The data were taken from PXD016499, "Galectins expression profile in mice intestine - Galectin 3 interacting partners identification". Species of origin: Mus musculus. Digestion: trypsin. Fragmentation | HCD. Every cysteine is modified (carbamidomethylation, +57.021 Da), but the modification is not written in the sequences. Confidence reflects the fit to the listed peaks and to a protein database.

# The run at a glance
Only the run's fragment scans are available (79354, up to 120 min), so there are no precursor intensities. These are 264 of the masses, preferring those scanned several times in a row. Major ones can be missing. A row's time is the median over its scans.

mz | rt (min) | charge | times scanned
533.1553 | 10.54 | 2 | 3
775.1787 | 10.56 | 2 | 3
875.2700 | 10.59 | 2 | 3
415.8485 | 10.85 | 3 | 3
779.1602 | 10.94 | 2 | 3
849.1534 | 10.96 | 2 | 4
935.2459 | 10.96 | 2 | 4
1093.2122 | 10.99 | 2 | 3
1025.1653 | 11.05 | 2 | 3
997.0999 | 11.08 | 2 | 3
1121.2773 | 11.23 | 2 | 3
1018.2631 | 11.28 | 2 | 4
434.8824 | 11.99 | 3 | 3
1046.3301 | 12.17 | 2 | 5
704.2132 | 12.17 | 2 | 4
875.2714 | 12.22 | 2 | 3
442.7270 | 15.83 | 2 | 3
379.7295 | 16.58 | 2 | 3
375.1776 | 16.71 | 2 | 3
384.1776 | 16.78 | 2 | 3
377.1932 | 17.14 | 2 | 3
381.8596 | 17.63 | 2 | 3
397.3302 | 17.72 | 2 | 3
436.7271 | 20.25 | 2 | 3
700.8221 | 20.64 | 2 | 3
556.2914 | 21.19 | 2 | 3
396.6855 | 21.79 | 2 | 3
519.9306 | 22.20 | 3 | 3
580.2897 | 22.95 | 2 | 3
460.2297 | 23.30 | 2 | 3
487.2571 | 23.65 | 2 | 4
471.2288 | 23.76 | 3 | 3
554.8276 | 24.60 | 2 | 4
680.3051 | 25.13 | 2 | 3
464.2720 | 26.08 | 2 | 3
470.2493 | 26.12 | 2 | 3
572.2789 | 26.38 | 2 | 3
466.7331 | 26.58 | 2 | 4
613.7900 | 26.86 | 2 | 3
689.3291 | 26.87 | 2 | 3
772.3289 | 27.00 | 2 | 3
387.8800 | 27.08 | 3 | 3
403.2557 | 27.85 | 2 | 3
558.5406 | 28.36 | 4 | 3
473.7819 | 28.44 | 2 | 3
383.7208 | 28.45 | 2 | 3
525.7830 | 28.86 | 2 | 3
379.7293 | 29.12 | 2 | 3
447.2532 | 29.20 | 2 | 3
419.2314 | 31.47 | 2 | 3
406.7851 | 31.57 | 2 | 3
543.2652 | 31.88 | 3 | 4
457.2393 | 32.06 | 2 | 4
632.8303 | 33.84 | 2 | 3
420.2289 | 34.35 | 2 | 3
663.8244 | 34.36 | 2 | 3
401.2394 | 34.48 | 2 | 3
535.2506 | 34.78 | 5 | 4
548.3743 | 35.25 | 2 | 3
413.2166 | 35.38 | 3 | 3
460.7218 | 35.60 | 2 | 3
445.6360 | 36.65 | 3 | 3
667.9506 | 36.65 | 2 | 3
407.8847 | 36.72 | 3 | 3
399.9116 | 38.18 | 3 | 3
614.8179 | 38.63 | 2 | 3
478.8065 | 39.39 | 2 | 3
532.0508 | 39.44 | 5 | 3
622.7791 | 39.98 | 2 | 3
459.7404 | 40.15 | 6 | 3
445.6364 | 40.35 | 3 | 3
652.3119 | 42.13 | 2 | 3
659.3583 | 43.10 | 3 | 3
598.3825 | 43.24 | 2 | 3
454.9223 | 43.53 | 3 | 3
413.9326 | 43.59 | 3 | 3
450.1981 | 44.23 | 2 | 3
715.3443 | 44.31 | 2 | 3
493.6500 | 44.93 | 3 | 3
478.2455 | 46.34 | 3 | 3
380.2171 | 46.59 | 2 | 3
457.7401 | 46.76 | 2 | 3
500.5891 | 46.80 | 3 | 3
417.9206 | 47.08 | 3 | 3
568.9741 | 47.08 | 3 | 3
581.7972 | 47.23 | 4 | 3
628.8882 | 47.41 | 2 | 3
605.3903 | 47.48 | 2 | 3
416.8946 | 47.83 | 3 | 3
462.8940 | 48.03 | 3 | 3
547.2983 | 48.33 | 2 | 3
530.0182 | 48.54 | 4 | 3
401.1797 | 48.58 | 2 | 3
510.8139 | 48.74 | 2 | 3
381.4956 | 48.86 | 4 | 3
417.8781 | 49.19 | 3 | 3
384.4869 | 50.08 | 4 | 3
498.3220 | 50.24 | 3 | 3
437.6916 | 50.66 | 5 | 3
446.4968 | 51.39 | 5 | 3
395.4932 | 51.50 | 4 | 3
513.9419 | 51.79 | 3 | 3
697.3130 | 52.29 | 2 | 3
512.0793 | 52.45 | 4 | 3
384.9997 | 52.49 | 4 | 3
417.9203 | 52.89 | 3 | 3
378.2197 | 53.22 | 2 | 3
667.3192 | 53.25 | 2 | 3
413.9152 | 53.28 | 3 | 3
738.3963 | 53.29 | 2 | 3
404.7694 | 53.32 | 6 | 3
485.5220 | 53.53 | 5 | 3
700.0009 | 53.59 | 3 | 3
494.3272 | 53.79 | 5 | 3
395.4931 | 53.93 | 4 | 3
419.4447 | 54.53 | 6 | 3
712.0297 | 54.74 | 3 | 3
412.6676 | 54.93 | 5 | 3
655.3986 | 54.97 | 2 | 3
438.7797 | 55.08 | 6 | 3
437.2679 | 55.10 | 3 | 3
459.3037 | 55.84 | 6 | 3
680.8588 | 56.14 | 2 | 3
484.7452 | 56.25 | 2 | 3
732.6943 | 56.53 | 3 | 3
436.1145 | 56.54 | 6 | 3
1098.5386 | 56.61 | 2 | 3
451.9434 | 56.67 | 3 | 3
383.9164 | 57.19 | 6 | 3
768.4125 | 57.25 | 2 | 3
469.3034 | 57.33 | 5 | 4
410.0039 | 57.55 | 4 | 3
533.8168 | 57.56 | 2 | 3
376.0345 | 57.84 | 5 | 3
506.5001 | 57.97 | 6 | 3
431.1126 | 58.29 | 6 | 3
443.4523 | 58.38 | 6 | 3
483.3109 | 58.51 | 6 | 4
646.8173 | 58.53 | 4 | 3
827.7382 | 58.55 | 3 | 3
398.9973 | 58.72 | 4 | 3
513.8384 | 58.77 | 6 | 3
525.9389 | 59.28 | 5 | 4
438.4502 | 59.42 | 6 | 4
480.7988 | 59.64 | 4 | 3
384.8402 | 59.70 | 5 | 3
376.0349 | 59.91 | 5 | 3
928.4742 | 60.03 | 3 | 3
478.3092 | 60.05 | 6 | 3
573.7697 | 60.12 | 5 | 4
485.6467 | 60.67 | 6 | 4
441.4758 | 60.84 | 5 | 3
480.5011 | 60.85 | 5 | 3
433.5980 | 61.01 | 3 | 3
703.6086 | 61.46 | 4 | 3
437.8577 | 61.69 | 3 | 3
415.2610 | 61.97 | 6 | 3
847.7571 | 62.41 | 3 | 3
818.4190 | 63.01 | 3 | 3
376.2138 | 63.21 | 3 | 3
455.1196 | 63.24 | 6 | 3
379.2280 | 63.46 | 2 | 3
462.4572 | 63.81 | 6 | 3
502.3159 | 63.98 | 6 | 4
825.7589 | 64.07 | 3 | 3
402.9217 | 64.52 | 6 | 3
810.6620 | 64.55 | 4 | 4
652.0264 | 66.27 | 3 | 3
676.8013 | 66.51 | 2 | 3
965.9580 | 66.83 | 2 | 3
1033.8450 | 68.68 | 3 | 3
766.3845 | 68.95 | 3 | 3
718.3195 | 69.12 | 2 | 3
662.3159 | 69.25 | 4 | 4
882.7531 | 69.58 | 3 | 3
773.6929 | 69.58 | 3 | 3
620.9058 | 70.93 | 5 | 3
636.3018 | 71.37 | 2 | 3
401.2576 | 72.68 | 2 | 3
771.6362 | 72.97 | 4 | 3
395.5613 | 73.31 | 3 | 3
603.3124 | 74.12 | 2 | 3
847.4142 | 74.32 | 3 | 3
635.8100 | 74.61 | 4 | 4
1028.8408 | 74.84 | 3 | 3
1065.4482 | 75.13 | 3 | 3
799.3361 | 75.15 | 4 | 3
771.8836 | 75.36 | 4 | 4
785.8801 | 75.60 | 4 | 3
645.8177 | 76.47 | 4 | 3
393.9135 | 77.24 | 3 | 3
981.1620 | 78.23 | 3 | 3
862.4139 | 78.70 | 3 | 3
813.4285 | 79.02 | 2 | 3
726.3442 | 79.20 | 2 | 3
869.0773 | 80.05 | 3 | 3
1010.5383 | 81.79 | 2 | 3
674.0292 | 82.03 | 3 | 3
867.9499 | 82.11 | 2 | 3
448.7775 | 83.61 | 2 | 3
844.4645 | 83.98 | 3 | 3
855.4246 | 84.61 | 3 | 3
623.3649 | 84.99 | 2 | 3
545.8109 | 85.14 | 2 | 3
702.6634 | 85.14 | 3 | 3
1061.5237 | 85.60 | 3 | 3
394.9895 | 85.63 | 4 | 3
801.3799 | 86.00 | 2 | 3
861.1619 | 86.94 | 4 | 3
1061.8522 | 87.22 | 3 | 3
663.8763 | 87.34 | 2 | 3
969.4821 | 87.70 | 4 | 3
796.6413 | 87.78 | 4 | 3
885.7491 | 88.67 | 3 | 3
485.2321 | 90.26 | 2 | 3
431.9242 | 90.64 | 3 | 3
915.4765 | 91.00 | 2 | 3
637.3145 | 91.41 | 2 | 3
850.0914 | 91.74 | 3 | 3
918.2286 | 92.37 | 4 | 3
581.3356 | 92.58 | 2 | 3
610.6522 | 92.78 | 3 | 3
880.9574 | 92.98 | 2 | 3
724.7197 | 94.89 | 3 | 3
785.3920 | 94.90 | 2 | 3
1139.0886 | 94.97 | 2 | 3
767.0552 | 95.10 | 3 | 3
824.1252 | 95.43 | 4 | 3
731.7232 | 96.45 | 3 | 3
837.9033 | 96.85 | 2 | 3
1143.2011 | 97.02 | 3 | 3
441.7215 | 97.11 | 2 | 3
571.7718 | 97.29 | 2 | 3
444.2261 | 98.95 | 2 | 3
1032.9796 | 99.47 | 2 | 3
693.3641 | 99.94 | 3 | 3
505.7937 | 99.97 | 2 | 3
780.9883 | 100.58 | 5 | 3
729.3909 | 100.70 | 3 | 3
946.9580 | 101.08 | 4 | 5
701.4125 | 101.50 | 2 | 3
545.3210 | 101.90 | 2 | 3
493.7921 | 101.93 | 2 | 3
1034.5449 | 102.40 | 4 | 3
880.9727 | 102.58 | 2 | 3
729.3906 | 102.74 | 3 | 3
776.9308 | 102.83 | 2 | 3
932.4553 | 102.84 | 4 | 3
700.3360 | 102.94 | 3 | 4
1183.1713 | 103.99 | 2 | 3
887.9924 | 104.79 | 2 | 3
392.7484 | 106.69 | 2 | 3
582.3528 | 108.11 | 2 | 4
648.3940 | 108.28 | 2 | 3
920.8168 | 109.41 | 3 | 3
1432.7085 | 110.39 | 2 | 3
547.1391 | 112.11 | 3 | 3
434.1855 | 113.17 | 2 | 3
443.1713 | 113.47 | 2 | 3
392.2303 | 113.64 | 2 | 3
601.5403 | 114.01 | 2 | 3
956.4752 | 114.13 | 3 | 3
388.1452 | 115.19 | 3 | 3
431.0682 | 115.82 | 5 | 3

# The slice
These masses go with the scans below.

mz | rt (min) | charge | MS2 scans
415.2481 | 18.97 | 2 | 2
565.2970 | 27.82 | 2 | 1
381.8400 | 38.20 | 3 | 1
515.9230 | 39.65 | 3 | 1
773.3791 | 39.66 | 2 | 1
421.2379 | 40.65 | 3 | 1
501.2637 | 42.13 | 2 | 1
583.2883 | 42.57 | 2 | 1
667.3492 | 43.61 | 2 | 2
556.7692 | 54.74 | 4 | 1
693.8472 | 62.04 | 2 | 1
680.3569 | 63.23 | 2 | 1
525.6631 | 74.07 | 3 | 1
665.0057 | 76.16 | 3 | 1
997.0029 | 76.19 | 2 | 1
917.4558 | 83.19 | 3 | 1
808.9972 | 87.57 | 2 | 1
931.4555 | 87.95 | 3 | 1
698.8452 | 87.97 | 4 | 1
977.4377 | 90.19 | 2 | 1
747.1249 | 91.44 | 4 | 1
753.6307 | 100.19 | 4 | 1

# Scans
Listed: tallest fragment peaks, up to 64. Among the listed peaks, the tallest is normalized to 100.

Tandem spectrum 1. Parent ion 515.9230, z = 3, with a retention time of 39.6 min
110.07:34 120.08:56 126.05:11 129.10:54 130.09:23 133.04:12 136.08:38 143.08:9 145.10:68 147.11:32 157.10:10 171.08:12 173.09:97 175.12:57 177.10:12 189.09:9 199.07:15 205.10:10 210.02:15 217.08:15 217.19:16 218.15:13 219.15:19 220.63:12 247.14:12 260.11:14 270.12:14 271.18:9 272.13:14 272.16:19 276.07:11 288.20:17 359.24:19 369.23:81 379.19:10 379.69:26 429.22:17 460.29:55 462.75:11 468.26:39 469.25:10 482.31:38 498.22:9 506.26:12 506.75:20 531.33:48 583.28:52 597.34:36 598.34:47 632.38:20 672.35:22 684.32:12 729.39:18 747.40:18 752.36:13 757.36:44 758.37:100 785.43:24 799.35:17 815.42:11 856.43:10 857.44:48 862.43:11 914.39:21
Ranking:
1. RDPVDTDDTATALR (99%)
Annotation: y1 at 175.12, y2 at 288.20, y3 at 359.24, y4 at 460.29, y5 at 531.33, y6 at 632.38, y7 at 747.40, y8 at 862.43, b2 at 272.13, b4 at 468.26, b5 at 583.28, b6 at 684.32, b7 at 799.35, b8 at 914.39, y2-NH3 at 271.18, y7-H2O at 729.39
Looks chimeric with: TAVCDIPPR (2+, m/z 514.76): b2 at 173.09, b3 at 272.16, y3 at 369.23, y4 at 482.31, y5 at 597.34, y6 at 757.36, y7 at 856.43

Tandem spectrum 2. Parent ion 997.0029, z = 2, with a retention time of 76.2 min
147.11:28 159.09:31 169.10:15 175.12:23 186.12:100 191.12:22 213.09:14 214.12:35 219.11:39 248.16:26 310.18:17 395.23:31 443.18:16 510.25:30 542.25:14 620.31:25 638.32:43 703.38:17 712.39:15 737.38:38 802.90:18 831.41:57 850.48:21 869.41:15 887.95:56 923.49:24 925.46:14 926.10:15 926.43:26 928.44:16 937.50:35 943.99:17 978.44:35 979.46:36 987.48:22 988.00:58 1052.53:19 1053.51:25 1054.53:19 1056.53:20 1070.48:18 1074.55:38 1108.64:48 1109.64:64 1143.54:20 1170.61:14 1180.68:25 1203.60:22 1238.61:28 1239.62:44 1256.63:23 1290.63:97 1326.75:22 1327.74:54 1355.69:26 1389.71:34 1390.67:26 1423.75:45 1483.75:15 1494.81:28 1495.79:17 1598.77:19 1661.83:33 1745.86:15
Ranking:
1. FAIGSQVSEHSIVQDFTK (99%)
Annotation: y1 at 147.11, y2 at 248.16, y3 at 395.23, y4 at 510.25, y5 at 638.32, y6 at 737.38, y7 at 850.48, y8 at 937.50, y9 at 1074.55, y10 at 1203.60, y11 at 1290.63, y12 at 1389.71, y14++ at 802.90, y15 at 1661.83, y15++ at 831.41, y16++ at 887.95, y17++ at 923.49, b2 at 219.11, b7 at 703.38, b10 at 1056.53, b11 at 1143.54, b12 at 1256.63, b13 at 1355.69, b14 at 1483.75, b15 at 1598.77, b16 at 1745.86, y5-H2O at 620.31, b12-H2O at 1238.61, b12-NH3 at 1239.62, a2 at 191.12, precursor-H2O++ at 988.00

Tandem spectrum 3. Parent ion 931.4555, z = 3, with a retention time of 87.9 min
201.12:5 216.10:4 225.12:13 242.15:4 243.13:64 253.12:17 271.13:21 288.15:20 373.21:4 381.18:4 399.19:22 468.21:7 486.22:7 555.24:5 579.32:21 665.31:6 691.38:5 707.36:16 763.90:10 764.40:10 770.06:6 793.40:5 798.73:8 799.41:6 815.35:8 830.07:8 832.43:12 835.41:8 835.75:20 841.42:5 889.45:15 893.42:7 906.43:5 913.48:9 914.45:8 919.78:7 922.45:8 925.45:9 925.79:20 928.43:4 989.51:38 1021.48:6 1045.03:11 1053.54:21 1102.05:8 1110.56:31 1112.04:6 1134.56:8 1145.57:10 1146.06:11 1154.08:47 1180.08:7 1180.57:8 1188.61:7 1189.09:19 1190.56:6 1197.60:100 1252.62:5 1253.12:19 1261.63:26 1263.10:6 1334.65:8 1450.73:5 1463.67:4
Ranking:
1. (+42.01)-DLQSSNQLSNHISSLFREDQIYR (85%)
Annotation: y4 at 579.32, y11++ at 707.36, y12++ at 763.90, y13++ at 832.43, y14++ at 889.45, y16++ at 989.51, y17++ at 1053.54, y18++ at 1110.56, y19++ at 1154.08, y20++ at 1197.60, y20+++ at 798.73, y21++ at 1261.63, y21+++ at 841.42, b2 at 271.13, b3 at 399.19, b4 at 486.22, b7 at 815.35, b8 at 928.43, y17-NH3++ at 1045.03, y18-NH3++ at 1102.05, y19-NH3++ at 1145.57, y20-NH3++ at 1189.09, y21-H2O++ at 1252.62, y21-NH3++ at 1253.12, b2-H2O at 253.12, b3-H2O at 381.18, b4-H2O at 468.21, b5-H2O at 555.24, a2 at 243.13, precursor-H2O+++ at 925.45, precursor-NH3+++ at 925.79, int. LS at 201.12, int. QS at 216.10, int. LQ at 242.15, int. ISS at 288.15, y12++ isotope at 764.40

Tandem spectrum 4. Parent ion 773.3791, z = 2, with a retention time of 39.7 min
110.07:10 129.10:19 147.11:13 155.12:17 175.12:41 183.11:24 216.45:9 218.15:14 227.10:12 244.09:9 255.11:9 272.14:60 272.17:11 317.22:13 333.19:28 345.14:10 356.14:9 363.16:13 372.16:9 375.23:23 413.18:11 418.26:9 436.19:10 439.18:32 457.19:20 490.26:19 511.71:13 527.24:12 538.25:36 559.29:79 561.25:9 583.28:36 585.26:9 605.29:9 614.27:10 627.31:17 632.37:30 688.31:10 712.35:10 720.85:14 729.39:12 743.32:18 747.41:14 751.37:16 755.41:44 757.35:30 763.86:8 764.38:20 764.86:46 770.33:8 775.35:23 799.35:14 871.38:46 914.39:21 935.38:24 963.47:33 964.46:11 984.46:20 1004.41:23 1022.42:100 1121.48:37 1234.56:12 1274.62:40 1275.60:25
The same neutral mass as scan 1, at another charge and at about the same time. The peaks in common include that scan's b2, b5, b7, b8, y1, y6 and y7.
Ranking:
1. RDPVDTDDTATALR (90%)
Annotation: y1 at 175.12, y6 at 632.37, y7 at 747.41, y9 at 963.47, y12 at 1274.62, b2 at 272.14, b5 at 583.28, b7 at 799.35, b8 at 914.39, y7-H2O at 729.39, b2-NH3 at 255.11, b11-H2O++ at 585.26, precursor-H2O++ at 764.38, precursor-NH3++ at 764.86

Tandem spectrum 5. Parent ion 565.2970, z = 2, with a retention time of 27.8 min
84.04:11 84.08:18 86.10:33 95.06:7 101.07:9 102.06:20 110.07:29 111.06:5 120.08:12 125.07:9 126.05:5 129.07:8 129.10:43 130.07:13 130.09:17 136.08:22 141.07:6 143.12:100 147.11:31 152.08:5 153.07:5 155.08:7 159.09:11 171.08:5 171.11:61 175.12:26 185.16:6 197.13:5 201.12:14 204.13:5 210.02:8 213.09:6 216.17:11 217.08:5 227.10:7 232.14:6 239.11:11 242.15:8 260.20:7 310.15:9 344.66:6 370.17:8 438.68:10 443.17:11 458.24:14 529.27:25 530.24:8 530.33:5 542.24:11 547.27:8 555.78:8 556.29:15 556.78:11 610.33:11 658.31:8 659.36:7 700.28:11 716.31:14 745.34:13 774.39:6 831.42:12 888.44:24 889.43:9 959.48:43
Ranking:
1. AVAGGDEQAAIK (99%)
Annotation: y1 at 147.11, y2 at 260.20, y5 at 530.33, y7 at 774.39, y8 at 831.42, y9 at 888.44, y10 at 959.48, b2 at 171.11, b3 at 242.15, y1-H2O at 129.10, y1-NH3 at 130.09, a2 at 143.12, precursor-H2O++ at 556.29, precursor-NH3++ at 556.78, int. AG at 129.07, immonium E-H2O at 84.04, immonium K-NH3 at 84.08, immonium L/I at 86.10, immonium Q at 101.07, immonium E at 102.06

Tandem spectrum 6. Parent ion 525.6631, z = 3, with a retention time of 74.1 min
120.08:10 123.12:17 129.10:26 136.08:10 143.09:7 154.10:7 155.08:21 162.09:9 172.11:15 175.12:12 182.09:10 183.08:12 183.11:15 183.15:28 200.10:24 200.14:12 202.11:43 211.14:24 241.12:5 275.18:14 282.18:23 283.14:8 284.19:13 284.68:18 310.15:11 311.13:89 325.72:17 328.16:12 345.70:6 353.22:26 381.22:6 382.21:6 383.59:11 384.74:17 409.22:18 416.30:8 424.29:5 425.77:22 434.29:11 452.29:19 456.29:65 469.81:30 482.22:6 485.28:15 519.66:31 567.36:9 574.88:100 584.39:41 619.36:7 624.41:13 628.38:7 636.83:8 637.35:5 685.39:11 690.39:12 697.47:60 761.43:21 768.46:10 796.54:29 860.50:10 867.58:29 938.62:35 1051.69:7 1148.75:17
Ranking:
1. QAQVPLAAVIKPLAR (99%)
Annotation: y1 at 175.12, y4 at 456.29, y5 at 584.39, y6 at 697.47, y7 at 796.54, y8 at 867.58, y8++ at 434.29, y9 at 938.62, y9++ at 469.81, y10 at 1051.69, y11 at 1148.75, y11++ at 574.88, y12++ at 624.41, b2 at 200.10, b3 at 328.16, y5-NH3 at 567.36, y5-NH3++ at 284.19, b2-H2O at 182.09, b2-NH3 at 183.08, b3-H2O at 310.15, b3-NH3 at 311.13, b4-H2O at 409.22, b6-H2O at 619.36, b7-H2O at 690.39, b8-H2O at 761.43, b9-H2O at 860.50, a2 at 172.11, precursor-H2O+++ at 519.66, int. PL-CO at 183.15, int. PL at 211.14, int. PLA at 282.18, int. PLAA at 353.22, int. PLAAV at 452.29

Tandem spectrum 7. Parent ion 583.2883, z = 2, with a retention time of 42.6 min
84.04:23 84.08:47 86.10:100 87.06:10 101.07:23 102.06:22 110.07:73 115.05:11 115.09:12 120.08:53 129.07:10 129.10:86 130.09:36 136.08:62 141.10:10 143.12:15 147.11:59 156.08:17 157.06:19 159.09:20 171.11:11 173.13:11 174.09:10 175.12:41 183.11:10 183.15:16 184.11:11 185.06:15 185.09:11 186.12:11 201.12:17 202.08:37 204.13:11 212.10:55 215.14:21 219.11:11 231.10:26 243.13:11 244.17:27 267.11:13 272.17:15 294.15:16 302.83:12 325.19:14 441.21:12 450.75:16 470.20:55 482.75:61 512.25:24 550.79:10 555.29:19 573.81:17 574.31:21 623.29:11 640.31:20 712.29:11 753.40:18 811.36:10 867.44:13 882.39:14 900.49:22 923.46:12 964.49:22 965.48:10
Ranking:
1. SNPNIQAFM(+15.99)K (99%)
Annotation: y1 at 147.11, y2 at 294.15, y3 at 441.21, y4 at 512.25, y5 at 640.31, y6 at 753.40, y7 at 867.44, y8 at 964.49, y8++ at 482.75, b2 at 202.08, y1-H2O at 129.10, y1-NH3 at 130.09, y5-NH3 at 623.29, y8-CH4SO at 900.49, y8-CH4SO++ at 450.75, b2-NH3 at 185.06, a2 at 174.09, int. PNI at 325.19, immonium Q-NH3 at 84.04, immonium K-NH3 at 84.08, immonium L/I at 86.10, immonium N at 87.06, immonium Q at 101.07, immonium F at 120.08

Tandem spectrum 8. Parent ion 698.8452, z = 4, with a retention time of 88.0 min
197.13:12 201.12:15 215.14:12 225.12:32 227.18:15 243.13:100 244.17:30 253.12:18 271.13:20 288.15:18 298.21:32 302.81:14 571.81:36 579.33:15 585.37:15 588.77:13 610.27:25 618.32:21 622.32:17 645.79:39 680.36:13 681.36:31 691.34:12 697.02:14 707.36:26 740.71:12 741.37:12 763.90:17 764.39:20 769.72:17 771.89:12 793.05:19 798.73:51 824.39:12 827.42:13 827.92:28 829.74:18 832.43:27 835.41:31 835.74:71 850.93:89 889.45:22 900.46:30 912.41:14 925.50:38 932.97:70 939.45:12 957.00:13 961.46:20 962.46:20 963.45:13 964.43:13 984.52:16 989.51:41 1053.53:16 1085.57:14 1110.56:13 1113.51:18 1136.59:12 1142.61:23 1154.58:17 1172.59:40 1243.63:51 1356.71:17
Ranking:
1. (+42.01)-DLQSSNQLSNHISSLFREDQIYR (30%)
Annotation: y4 at 579.33, y11++ at 707.36, y12++ at 763.90, y13++ at 832.43, y14++ at 889.45, y15++ at 932.97, y15+++ at 622.32, y16++ at 989.51, y17++ at 1053.53, y18++ at 1110.56, y18+++ at 740.71, y19+++ at 769.72, y20+++ at 798.73, b2 at 271.13, y7-NH3 at 962.46, b2-H2O at 253.12, a2 at 243.13, int. ISS at 288.15

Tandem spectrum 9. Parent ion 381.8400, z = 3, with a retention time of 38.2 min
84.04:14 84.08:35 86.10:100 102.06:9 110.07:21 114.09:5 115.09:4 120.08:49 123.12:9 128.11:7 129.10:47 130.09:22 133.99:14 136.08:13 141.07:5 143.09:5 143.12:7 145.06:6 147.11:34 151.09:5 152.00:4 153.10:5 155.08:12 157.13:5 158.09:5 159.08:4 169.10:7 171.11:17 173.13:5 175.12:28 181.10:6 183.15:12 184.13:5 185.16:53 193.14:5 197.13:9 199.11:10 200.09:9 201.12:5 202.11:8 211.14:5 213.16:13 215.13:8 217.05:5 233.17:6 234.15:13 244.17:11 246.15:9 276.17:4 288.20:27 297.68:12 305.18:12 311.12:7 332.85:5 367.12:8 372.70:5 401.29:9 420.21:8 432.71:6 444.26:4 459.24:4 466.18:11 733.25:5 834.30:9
Ranking: no peptide assigned

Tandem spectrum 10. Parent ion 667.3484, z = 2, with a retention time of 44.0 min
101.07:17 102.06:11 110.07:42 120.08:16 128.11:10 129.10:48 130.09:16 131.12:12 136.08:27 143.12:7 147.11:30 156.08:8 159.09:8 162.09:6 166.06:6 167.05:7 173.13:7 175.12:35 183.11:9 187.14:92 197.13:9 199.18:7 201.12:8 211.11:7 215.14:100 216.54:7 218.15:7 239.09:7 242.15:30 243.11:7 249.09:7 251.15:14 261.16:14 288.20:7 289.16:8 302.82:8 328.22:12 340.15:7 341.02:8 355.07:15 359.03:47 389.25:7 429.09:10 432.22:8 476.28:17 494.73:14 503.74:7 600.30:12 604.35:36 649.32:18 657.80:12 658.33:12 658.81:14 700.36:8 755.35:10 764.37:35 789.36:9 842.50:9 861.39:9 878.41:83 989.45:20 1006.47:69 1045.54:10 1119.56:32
Ranking:
1. TLIQNCGASTIR (99%)
Annotation: y1 at 175.12, y2 at 288.20, y3 at 389.25, y4 at 476.28, y6 at 604.35, y7 at 764.37, y8 at 878.41, y9 at 1006.47, y9++ at 503.74, y10 at 1119.56, b2 at 215.14, b3 at 328.22, y8-NH3 at 861.39, y9-NH3 at 989.45, y9-H2O++ at 494.73, b2-H2O at 197.13, a2 at 187.14, int. IQ at 242.15, int. QN at 243.11, immonium Q at 101.07

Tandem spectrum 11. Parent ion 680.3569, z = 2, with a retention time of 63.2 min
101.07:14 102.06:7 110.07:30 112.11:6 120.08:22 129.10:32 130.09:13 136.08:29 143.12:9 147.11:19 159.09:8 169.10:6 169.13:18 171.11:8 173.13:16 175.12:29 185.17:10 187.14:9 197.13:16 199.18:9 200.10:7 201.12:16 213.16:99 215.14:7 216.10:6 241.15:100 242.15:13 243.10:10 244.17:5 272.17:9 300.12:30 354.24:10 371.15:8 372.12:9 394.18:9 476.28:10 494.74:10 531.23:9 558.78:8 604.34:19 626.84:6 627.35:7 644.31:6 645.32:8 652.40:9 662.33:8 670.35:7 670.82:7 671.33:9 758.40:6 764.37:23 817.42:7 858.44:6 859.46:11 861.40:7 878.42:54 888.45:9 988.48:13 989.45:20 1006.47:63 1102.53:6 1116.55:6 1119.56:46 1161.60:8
Against scan 10, the neutral mass is about 26.02 Da heavier. Shared peaks include scan 10's y1, y4, y6, y7, y8, y9 and y10. Moved by the same mass: that scan's b2 to 241.15, b3 to 354.24.
Ranking:
1. (+26.02)-TLIQNCGASTIR (60%)
Annotation: y1 at 175.12, y4 at 476.28, y6 at 604.34, y7 at 764.37, y8 at 878.42, y9 at 1006.47, y10 at 1119.56, b2 at 241.15, b3 at 354.24, y9-NH3 at 989.45, y9-H2O++ at 494.74, y10-NH3 at 1102.53, a2 at 213.16, int. TI-CO at 187.14, int. TI-H2O at 197.13, int. TI at 215.14, int. GAS at 216.10, int. IQ at 242.15, immonium Q at 101.07

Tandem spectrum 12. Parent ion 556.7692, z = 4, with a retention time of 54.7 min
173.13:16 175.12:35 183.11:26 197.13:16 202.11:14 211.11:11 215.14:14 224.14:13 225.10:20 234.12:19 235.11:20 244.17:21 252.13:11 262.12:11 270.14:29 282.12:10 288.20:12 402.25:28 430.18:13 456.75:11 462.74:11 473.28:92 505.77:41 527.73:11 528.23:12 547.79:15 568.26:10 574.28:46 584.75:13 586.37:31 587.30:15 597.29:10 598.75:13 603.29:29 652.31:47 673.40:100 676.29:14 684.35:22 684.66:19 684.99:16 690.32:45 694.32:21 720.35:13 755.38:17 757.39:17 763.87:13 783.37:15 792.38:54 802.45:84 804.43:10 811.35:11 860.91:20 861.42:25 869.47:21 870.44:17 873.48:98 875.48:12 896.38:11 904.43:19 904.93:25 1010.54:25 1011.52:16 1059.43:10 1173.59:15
Ranking: not identified

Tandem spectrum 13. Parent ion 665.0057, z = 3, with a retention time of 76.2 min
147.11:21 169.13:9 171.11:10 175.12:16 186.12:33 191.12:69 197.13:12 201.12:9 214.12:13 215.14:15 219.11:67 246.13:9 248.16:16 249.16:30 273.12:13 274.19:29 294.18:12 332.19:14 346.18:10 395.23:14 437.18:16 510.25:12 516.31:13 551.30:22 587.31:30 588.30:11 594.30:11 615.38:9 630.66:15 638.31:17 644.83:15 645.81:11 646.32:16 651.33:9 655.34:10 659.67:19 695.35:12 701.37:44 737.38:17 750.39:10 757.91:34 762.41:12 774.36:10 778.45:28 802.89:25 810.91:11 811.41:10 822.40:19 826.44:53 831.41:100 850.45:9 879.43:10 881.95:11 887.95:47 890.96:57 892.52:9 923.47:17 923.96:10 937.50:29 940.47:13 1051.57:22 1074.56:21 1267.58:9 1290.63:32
Same neutral mass as scan 2, at another charge and at about the same time. The peaks in common include that scan's y6, y8, y9, y11, y14++, y15++, y16++ and y17++.
Ranking:
1. FAIGSQVSEHSIVQDFTK (99%)
Annotation: y1 at 147.11, y2 at 248.16, y3 at 395.23, y4 at 510.25, y5 at 638.31, y6 at 737.38, y7 at 850.45, y8 at 937.50, y9 at 1074.56, y11 at 1290.63, y11++ at 645.81, y12++ at 695.35, y14++ at 802.89, y15++ at 831.41, y16++ at 887.95, y17++ at 923.47, b2 at 219.11, b3 at 332.19, b17++ at 923.96, y13-H2O++ at 750.39, y15-H2O++ at 822.40, y16-NH3++ at 879.43, a2 at 191.12, int. IG at 171.11, int. SI at 201.12, int. GSQ at 273.12, y11++ isotope at 646.32

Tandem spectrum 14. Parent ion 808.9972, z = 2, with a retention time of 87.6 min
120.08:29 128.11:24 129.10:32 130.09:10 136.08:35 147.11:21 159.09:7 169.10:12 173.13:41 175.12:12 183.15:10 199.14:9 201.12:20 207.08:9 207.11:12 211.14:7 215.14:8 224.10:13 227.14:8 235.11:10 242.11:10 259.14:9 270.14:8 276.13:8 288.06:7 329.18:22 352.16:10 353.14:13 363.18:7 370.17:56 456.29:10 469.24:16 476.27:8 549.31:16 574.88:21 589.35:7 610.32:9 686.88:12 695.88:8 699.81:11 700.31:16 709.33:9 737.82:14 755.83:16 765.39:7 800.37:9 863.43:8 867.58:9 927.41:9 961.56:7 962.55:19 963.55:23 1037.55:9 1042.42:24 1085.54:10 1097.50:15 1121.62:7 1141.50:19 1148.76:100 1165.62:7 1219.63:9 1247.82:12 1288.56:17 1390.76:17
Ranking:
1. (+42.01)-QAQVPLAAVIKPLAR (40%)
Annotation: y1 at 175.12, y4 at 456.29, y8 at 867.58, y11 at 1148.76, y11++ at 574.88, y12 at 1247.82, b2 at 242.11, b3 at 370.17, b4 at 469.24, b2-H2O at 224.10, b3-H2O at 352.16, b3-NH3 at 353.14

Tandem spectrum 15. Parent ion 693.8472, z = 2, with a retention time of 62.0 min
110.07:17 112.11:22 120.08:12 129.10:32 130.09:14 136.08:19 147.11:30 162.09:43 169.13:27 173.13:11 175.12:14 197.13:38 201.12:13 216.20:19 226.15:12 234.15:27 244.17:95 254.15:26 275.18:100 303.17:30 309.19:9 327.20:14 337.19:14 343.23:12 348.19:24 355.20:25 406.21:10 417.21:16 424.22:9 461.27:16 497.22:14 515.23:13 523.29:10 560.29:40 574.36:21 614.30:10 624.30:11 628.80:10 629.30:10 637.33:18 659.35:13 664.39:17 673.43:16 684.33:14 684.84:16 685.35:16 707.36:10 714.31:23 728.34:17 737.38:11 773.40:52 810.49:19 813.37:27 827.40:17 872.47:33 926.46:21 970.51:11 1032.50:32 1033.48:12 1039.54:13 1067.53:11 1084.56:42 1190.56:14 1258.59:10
Ranking:
1. (+26.02)-LGGTCVNVGCVPK (90%)
Annotation: y1 at 147.11, y2 at 244.17, y3 at 343.23, y5 at 560.29, y6 at 659.35, y7 at 773.40, y8 at 872.47, y9 at 1032.50, y11 at 1190.56, y12++ at 624.30, b2 at 197.13, b3 at 254.15, b4 at 355.20, b5 at 515.23, b6 at 614.30, b7 at 728.34, b8 at 827.40, y1-H2O at 129.10, y1-NH3 at 130.09, b4-H2O at 337.19, b5-H2O at 497.22, a1 at 112.11, a2 at 169.13, a3 at 226.15, a4 at 327.20, precursor-H2O++ at 684.84

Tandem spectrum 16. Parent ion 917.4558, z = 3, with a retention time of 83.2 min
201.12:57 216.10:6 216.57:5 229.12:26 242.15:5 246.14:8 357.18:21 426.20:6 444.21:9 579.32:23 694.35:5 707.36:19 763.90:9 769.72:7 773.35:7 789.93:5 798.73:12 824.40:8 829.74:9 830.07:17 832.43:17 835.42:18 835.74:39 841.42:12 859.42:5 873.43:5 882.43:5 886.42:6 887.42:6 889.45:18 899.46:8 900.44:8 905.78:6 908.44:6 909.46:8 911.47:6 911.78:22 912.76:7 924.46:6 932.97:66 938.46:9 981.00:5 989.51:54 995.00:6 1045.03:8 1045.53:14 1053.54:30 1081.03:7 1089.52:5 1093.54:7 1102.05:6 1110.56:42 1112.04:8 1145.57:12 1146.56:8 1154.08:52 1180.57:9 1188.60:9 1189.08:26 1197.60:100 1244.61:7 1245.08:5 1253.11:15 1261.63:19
Relative to scan 3, the neutral mass is about 42.00 Da lighter. The peaks in common include that scan's y16++, y17++, y18++, y19++, y20++, y20+++, y21++ and y21+++. Shifted by that mass: scan 3's b7 to 773.35, b8 to 886.42.
Ranking:
1. DLQSSNQLSNHISSLFREDQIYR (99%)
Annotation: y4 at 579.32, y5 at 694.35, y11++ at 707.36, y12++ at 763.90, y13++ at 832.43, y14++ at 889.45, y15++ at 932.97, y16++ at 989.51, y17++ at 1053.54, y18++ at 1110.56, y19++ at 1154.08, y20++ at 1197.60, y20+++ at 798.73, y21++ at 1261.63, y21+++ at 841.42, b2 at 229.12, b3 at 357.18, b4 at 444.21, b7 at 773.35, b8 at 886.42, y15-NH3++ at 924.46, y16-NH3++ at 981.00, y17-NH3++ at 1045.03, y18-NH3++ at 1102.05, y19-NH3++ at 1145.57, y20-H2O++ at 1188.60, y20-NH3++ at 1189.08, y21-NH3++ at 1253.11, b4-H2O at 426.20, a2 at 201.12, precursor-NH3+++ at 911.78, int. QS at 216.10, int. LQ at 242.15, b8 isotope at 887.42, y17-NH3++ isotope at 1045.53

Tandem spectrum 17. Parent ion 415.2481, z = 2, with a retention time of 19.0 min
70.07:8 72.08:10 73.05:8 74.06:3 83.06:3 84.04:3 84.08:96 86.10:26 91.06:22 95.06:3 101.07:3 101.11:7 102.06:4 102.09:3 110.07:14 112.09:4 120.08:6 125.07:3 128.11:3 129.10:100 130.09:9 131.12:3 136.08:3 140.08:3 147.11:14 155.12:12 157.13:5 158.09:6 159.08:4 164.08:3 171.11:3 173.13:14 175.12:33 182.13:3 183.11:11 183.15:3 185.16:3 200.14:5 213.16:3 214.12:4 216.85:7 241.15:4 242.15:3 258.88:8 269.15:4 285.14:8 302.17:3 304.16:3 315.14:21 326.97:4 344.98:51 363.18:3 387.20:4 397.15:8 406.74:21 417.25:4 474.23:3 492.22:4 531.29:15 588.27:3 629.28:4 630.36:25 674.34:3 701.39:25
Ranking:
1. KAVNLER (99%)
Annotation: y1 at 175.12, y2 at 304.16, y3 at 417.25, y4 at 531.29, y5 at 630.36, y6 at 701.39, b2 at 200.14, y1-NH3 at 158.09, b2-H2O at 182.13, b2-NH3 at 183.11, a1 at 101.11, precursor-NH3++ at 406.74, immonium V at 72.08, immonium E-H2O at 84.04, immonium K-NH3 at 84.08, immonium L/I at 86.10, immonium E at 102.06, immonium R-NH3 at 112.09

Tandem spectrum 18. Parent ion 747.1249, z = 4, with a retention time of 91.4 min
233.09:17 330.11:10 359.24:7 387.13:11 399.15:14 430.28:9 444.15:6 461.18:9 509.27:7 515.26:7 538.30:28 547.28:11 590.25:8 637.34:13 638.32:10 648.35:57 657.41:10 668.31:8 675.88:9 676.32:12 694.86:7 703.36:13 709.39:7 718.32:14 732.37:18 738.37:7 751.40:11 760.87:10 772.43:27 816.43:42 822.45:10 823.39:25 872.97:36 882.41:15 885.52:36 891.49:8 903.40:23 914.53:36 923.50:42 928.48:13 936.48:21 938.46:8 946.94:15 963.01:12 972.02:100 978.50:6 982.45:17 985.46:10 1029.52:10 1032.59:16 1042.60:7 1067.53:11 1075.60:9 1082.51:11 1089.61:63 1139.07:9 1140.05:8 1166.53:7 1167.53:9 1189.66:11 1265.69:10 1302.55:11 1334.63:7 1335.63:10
Ranking:
1. LGIDNPVLSLAEDQDQSDPWNLHRPR (90%)
Annotation: y8 at 1075.60, y8++ at 538.30, y11++ at 703.36, y12++ at 760.87, y14++ at 882.41, y15++ at 946.94, y16++ at 982.45, y18++ at 1082.51, y19++ at 1139.07, b7 at 709.39, y11-NH3++ at 694.86, b9-H2O at 891.49

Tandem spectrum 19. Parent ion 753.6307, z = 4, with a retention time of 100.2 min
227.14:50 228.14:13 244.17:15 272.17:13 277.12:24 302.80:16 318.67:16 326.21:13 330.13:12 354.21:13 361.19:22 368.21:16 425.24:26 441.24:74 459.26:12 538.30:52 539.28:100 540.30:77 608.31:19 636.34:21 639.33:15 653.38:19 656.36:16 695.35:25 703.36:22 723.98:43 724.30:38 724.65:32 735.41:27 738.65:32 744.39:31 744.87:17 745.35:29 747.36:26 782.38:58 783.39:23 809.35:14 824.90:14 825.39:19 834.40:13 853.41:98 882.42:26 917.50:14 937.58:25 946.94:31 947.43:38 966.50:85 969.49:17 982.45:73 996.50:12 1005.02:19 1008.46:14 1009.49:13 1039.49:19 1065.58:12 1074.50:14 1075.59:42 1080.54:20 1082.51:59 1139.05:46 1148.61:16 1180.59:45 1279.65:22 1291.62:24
Against scan 18, this peptide measures about 26.02 Da heavier. The peaks in common include that scan's y8, y8++, y11++, y14++, y15++, y16++, y18++ and y19++. Shifted by that mass: scan 18's b7 to 735.41.
Ranking:
1. (+26.02)-LGIDNPVLSLAEDQDQSDPWNLHRPR (85%)
Annotation: y2 at 272.17, y8 at 1075.59, y8++ at 538.30, y10++ at 639.33, y11++ at 703.36, y13++ at 824.90, y14++ at 882.42, y15++ at 946.94, y16++ at 982.45, y18++ at 1082.51, y19++ at 1139.05, b4 at 425.24, b5 at 539.28, b6 at 636.34, b7 at 735.41, b9-H2O at 917.50

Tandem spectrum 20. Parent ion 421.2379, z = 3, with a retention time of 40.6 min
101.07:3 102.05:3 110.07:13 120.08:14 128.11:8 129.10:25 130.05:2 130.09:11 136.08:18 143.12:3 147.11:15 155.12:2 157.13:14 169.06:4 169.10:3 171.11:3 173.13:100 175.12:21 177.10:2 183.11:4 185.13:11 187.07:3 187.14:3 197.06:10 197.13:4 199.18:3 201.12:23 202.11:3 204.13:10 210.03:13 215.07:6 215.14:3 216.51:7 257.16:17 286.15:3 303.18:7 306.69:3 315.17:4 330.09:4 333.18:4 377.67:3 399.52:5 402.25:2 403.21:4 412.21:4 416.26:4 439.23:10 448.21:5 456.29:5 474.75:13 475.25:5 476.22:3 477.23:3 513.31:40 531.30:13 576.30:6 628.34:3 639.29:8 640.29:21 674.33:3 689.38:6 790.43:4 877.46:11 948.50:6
Ranking:
1. SILASTLKDEGK (99%)
Annotation: y1 at 147.11, y2 at 204.13, y3 at 333.18, y4 at 448.21, y5 at 576.30, y6 at 689.38, y7 at 790.43, y8 at 877.46, y8++ at 439.23, y9 at 948.50, y9++ at 474.75, y10++ at 531.30, b2 at 201.12, y1-H2O at 129.10, y1-NH3 at 130.09, y3-H2O at 315.17, b2-H2O at 183.11, a2 at 173.13, int. LA-CO at 157.13, int. EG-H2O at 169.06, int. LA at 185.13, int. EG at 187.07, int. TL-CO at 187.14, int. TL-H2O at 197.13, int. TL at 215.14, immonium E at 102.05

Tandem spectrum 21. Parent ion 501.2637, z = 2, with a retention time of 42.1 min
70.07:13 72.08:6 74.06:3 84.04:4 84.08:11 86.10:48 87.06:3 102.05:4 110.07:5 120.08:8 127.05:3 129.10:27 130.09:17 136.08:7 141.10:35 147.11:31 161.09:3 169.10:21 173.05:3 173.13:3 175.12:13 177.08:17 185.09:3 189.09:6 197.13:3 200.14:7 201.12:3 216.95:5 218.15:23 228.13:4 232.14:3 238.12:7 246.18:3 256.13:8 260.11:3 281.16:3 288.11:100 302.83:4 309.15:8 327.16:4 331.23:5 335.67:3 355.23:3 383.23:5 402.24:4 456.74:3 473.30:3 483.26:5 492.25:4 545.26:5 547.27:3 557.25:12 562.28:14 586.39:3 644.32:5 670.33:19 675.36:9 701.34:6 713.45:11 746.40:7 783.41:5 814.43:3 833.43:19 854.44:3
Ranking:
1. (+26.02)-AASALCAGVR (85%)
Annotation: y1 at 175.12, y4 at 402.24, y5 at 562.28, y6 at 675.36, y7 at 746.40, y8 at 833.43, b2 at 169.10, b3 at 256.13, b4 at 327.16, b3-H2O at 238.12, b4-H2O at 309.15, a1 at 70.07, a2 at 141.10, a3 at 228.13, precursor-H2O++ at 492.25, immonium V at 72.08, immonium L/I at 86.10

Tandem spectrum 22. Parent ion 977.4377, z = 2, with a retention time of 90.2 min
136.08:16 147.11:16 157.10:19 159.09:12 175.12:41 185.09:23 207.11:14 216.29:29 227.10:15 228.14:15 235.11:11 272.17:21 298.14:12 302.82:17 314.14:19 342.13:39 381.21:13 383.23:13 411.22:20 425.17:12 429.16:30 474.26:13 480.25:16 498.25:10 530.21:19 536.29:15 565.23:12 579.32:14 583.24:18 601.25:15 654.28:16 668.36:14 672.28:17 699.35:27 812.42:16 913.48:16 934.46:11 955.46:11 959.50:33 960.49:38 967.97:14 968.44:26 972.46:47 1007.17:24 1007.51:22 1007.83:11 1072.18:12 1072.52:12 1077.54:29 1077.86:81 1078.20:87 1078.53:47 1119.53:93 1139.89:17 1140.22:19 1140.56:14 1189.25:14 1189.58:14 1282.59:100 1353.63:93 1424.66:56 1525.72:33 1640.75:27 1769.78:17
Ranking:
1. SPEDTAAYFCIYTYPR (99%)
Annotation: y1 at 175.12, y2 at 272.17, y4 at 536.29, y5 at 699.35, y6 at 812.42, y7 at 972.46, y8 at 1119.53, y9 at 1282.59, y10 at 1353.63, y11 at 1424.66, y12 at 1525.72, y13 at 1640.75, y14 at 1769.78, b2 at 185.09, b3 at 314.14, b4 at 429.16, b5 at 530.21, b6 at 601.25, b7 at 672.28, b6-H2O at 583.24, b7-H2O at 654.28, a2 at 157.10, precursor-H2O++ at 968.44, int. AY-CO at 207.11, int. PE at 227.10, int. AY at 235.11, int. PED at 342.13, immonium Y at 136.08

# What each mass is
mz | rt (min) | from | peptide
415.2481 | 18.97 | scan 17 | KAVNLER
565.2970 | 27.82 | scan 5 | AVAGGDEQAAIK
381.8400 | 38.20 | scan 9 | not assigned
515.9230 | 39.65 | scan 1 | RDPVDTDDTATALR
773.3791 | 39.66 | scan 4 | RDPVDTDDTATALR
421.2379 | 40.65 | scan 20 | SILASTLKDEGK
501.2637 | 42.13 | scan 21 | (+26.02)-AASALCAGVR
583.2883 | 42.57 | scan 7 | SNPNIQAFM(+15.99)K
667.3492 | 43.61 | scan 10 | TLIQNCGASTIR
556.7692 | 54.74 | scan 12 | not assigned
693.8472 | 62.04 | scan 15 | (+26.02)-LGGTCVNVGCVPK
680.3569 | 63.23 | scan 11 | (+26.02)-TLIQNCGASTIR (uncertain)
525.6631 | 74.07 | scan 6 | QAQVPLAAVIKPLAR
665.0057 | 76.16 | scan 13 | FAIGSQVSEHSIVQDFTK
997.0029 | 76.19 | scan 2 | FAIGSQVSEHSIVQDFTK
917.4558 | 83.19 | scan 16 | DLQSSNQLSNHISSLFREDQIYR
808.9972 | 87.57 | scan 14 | (+42.01)-QAQVPLAAVIKPLAR (only a guess)
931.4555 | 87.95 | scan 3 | (+42.01)-DLQSSNQLSNHISSLFREDQIYR
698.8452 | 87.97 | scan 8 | (+42.01)-DLQSSNQLSNHISSLFREDQIYR (only a guess)
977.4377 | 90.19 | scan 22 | SPEDTAAYFCIYTYPR
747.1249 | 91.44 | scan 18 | LGIDNPVLSLAEDQDQSDPWNLHRPR
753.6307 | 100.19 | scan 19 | (+26.02)-LGIDNPVLSLAEDQDQSDPWNLHRPR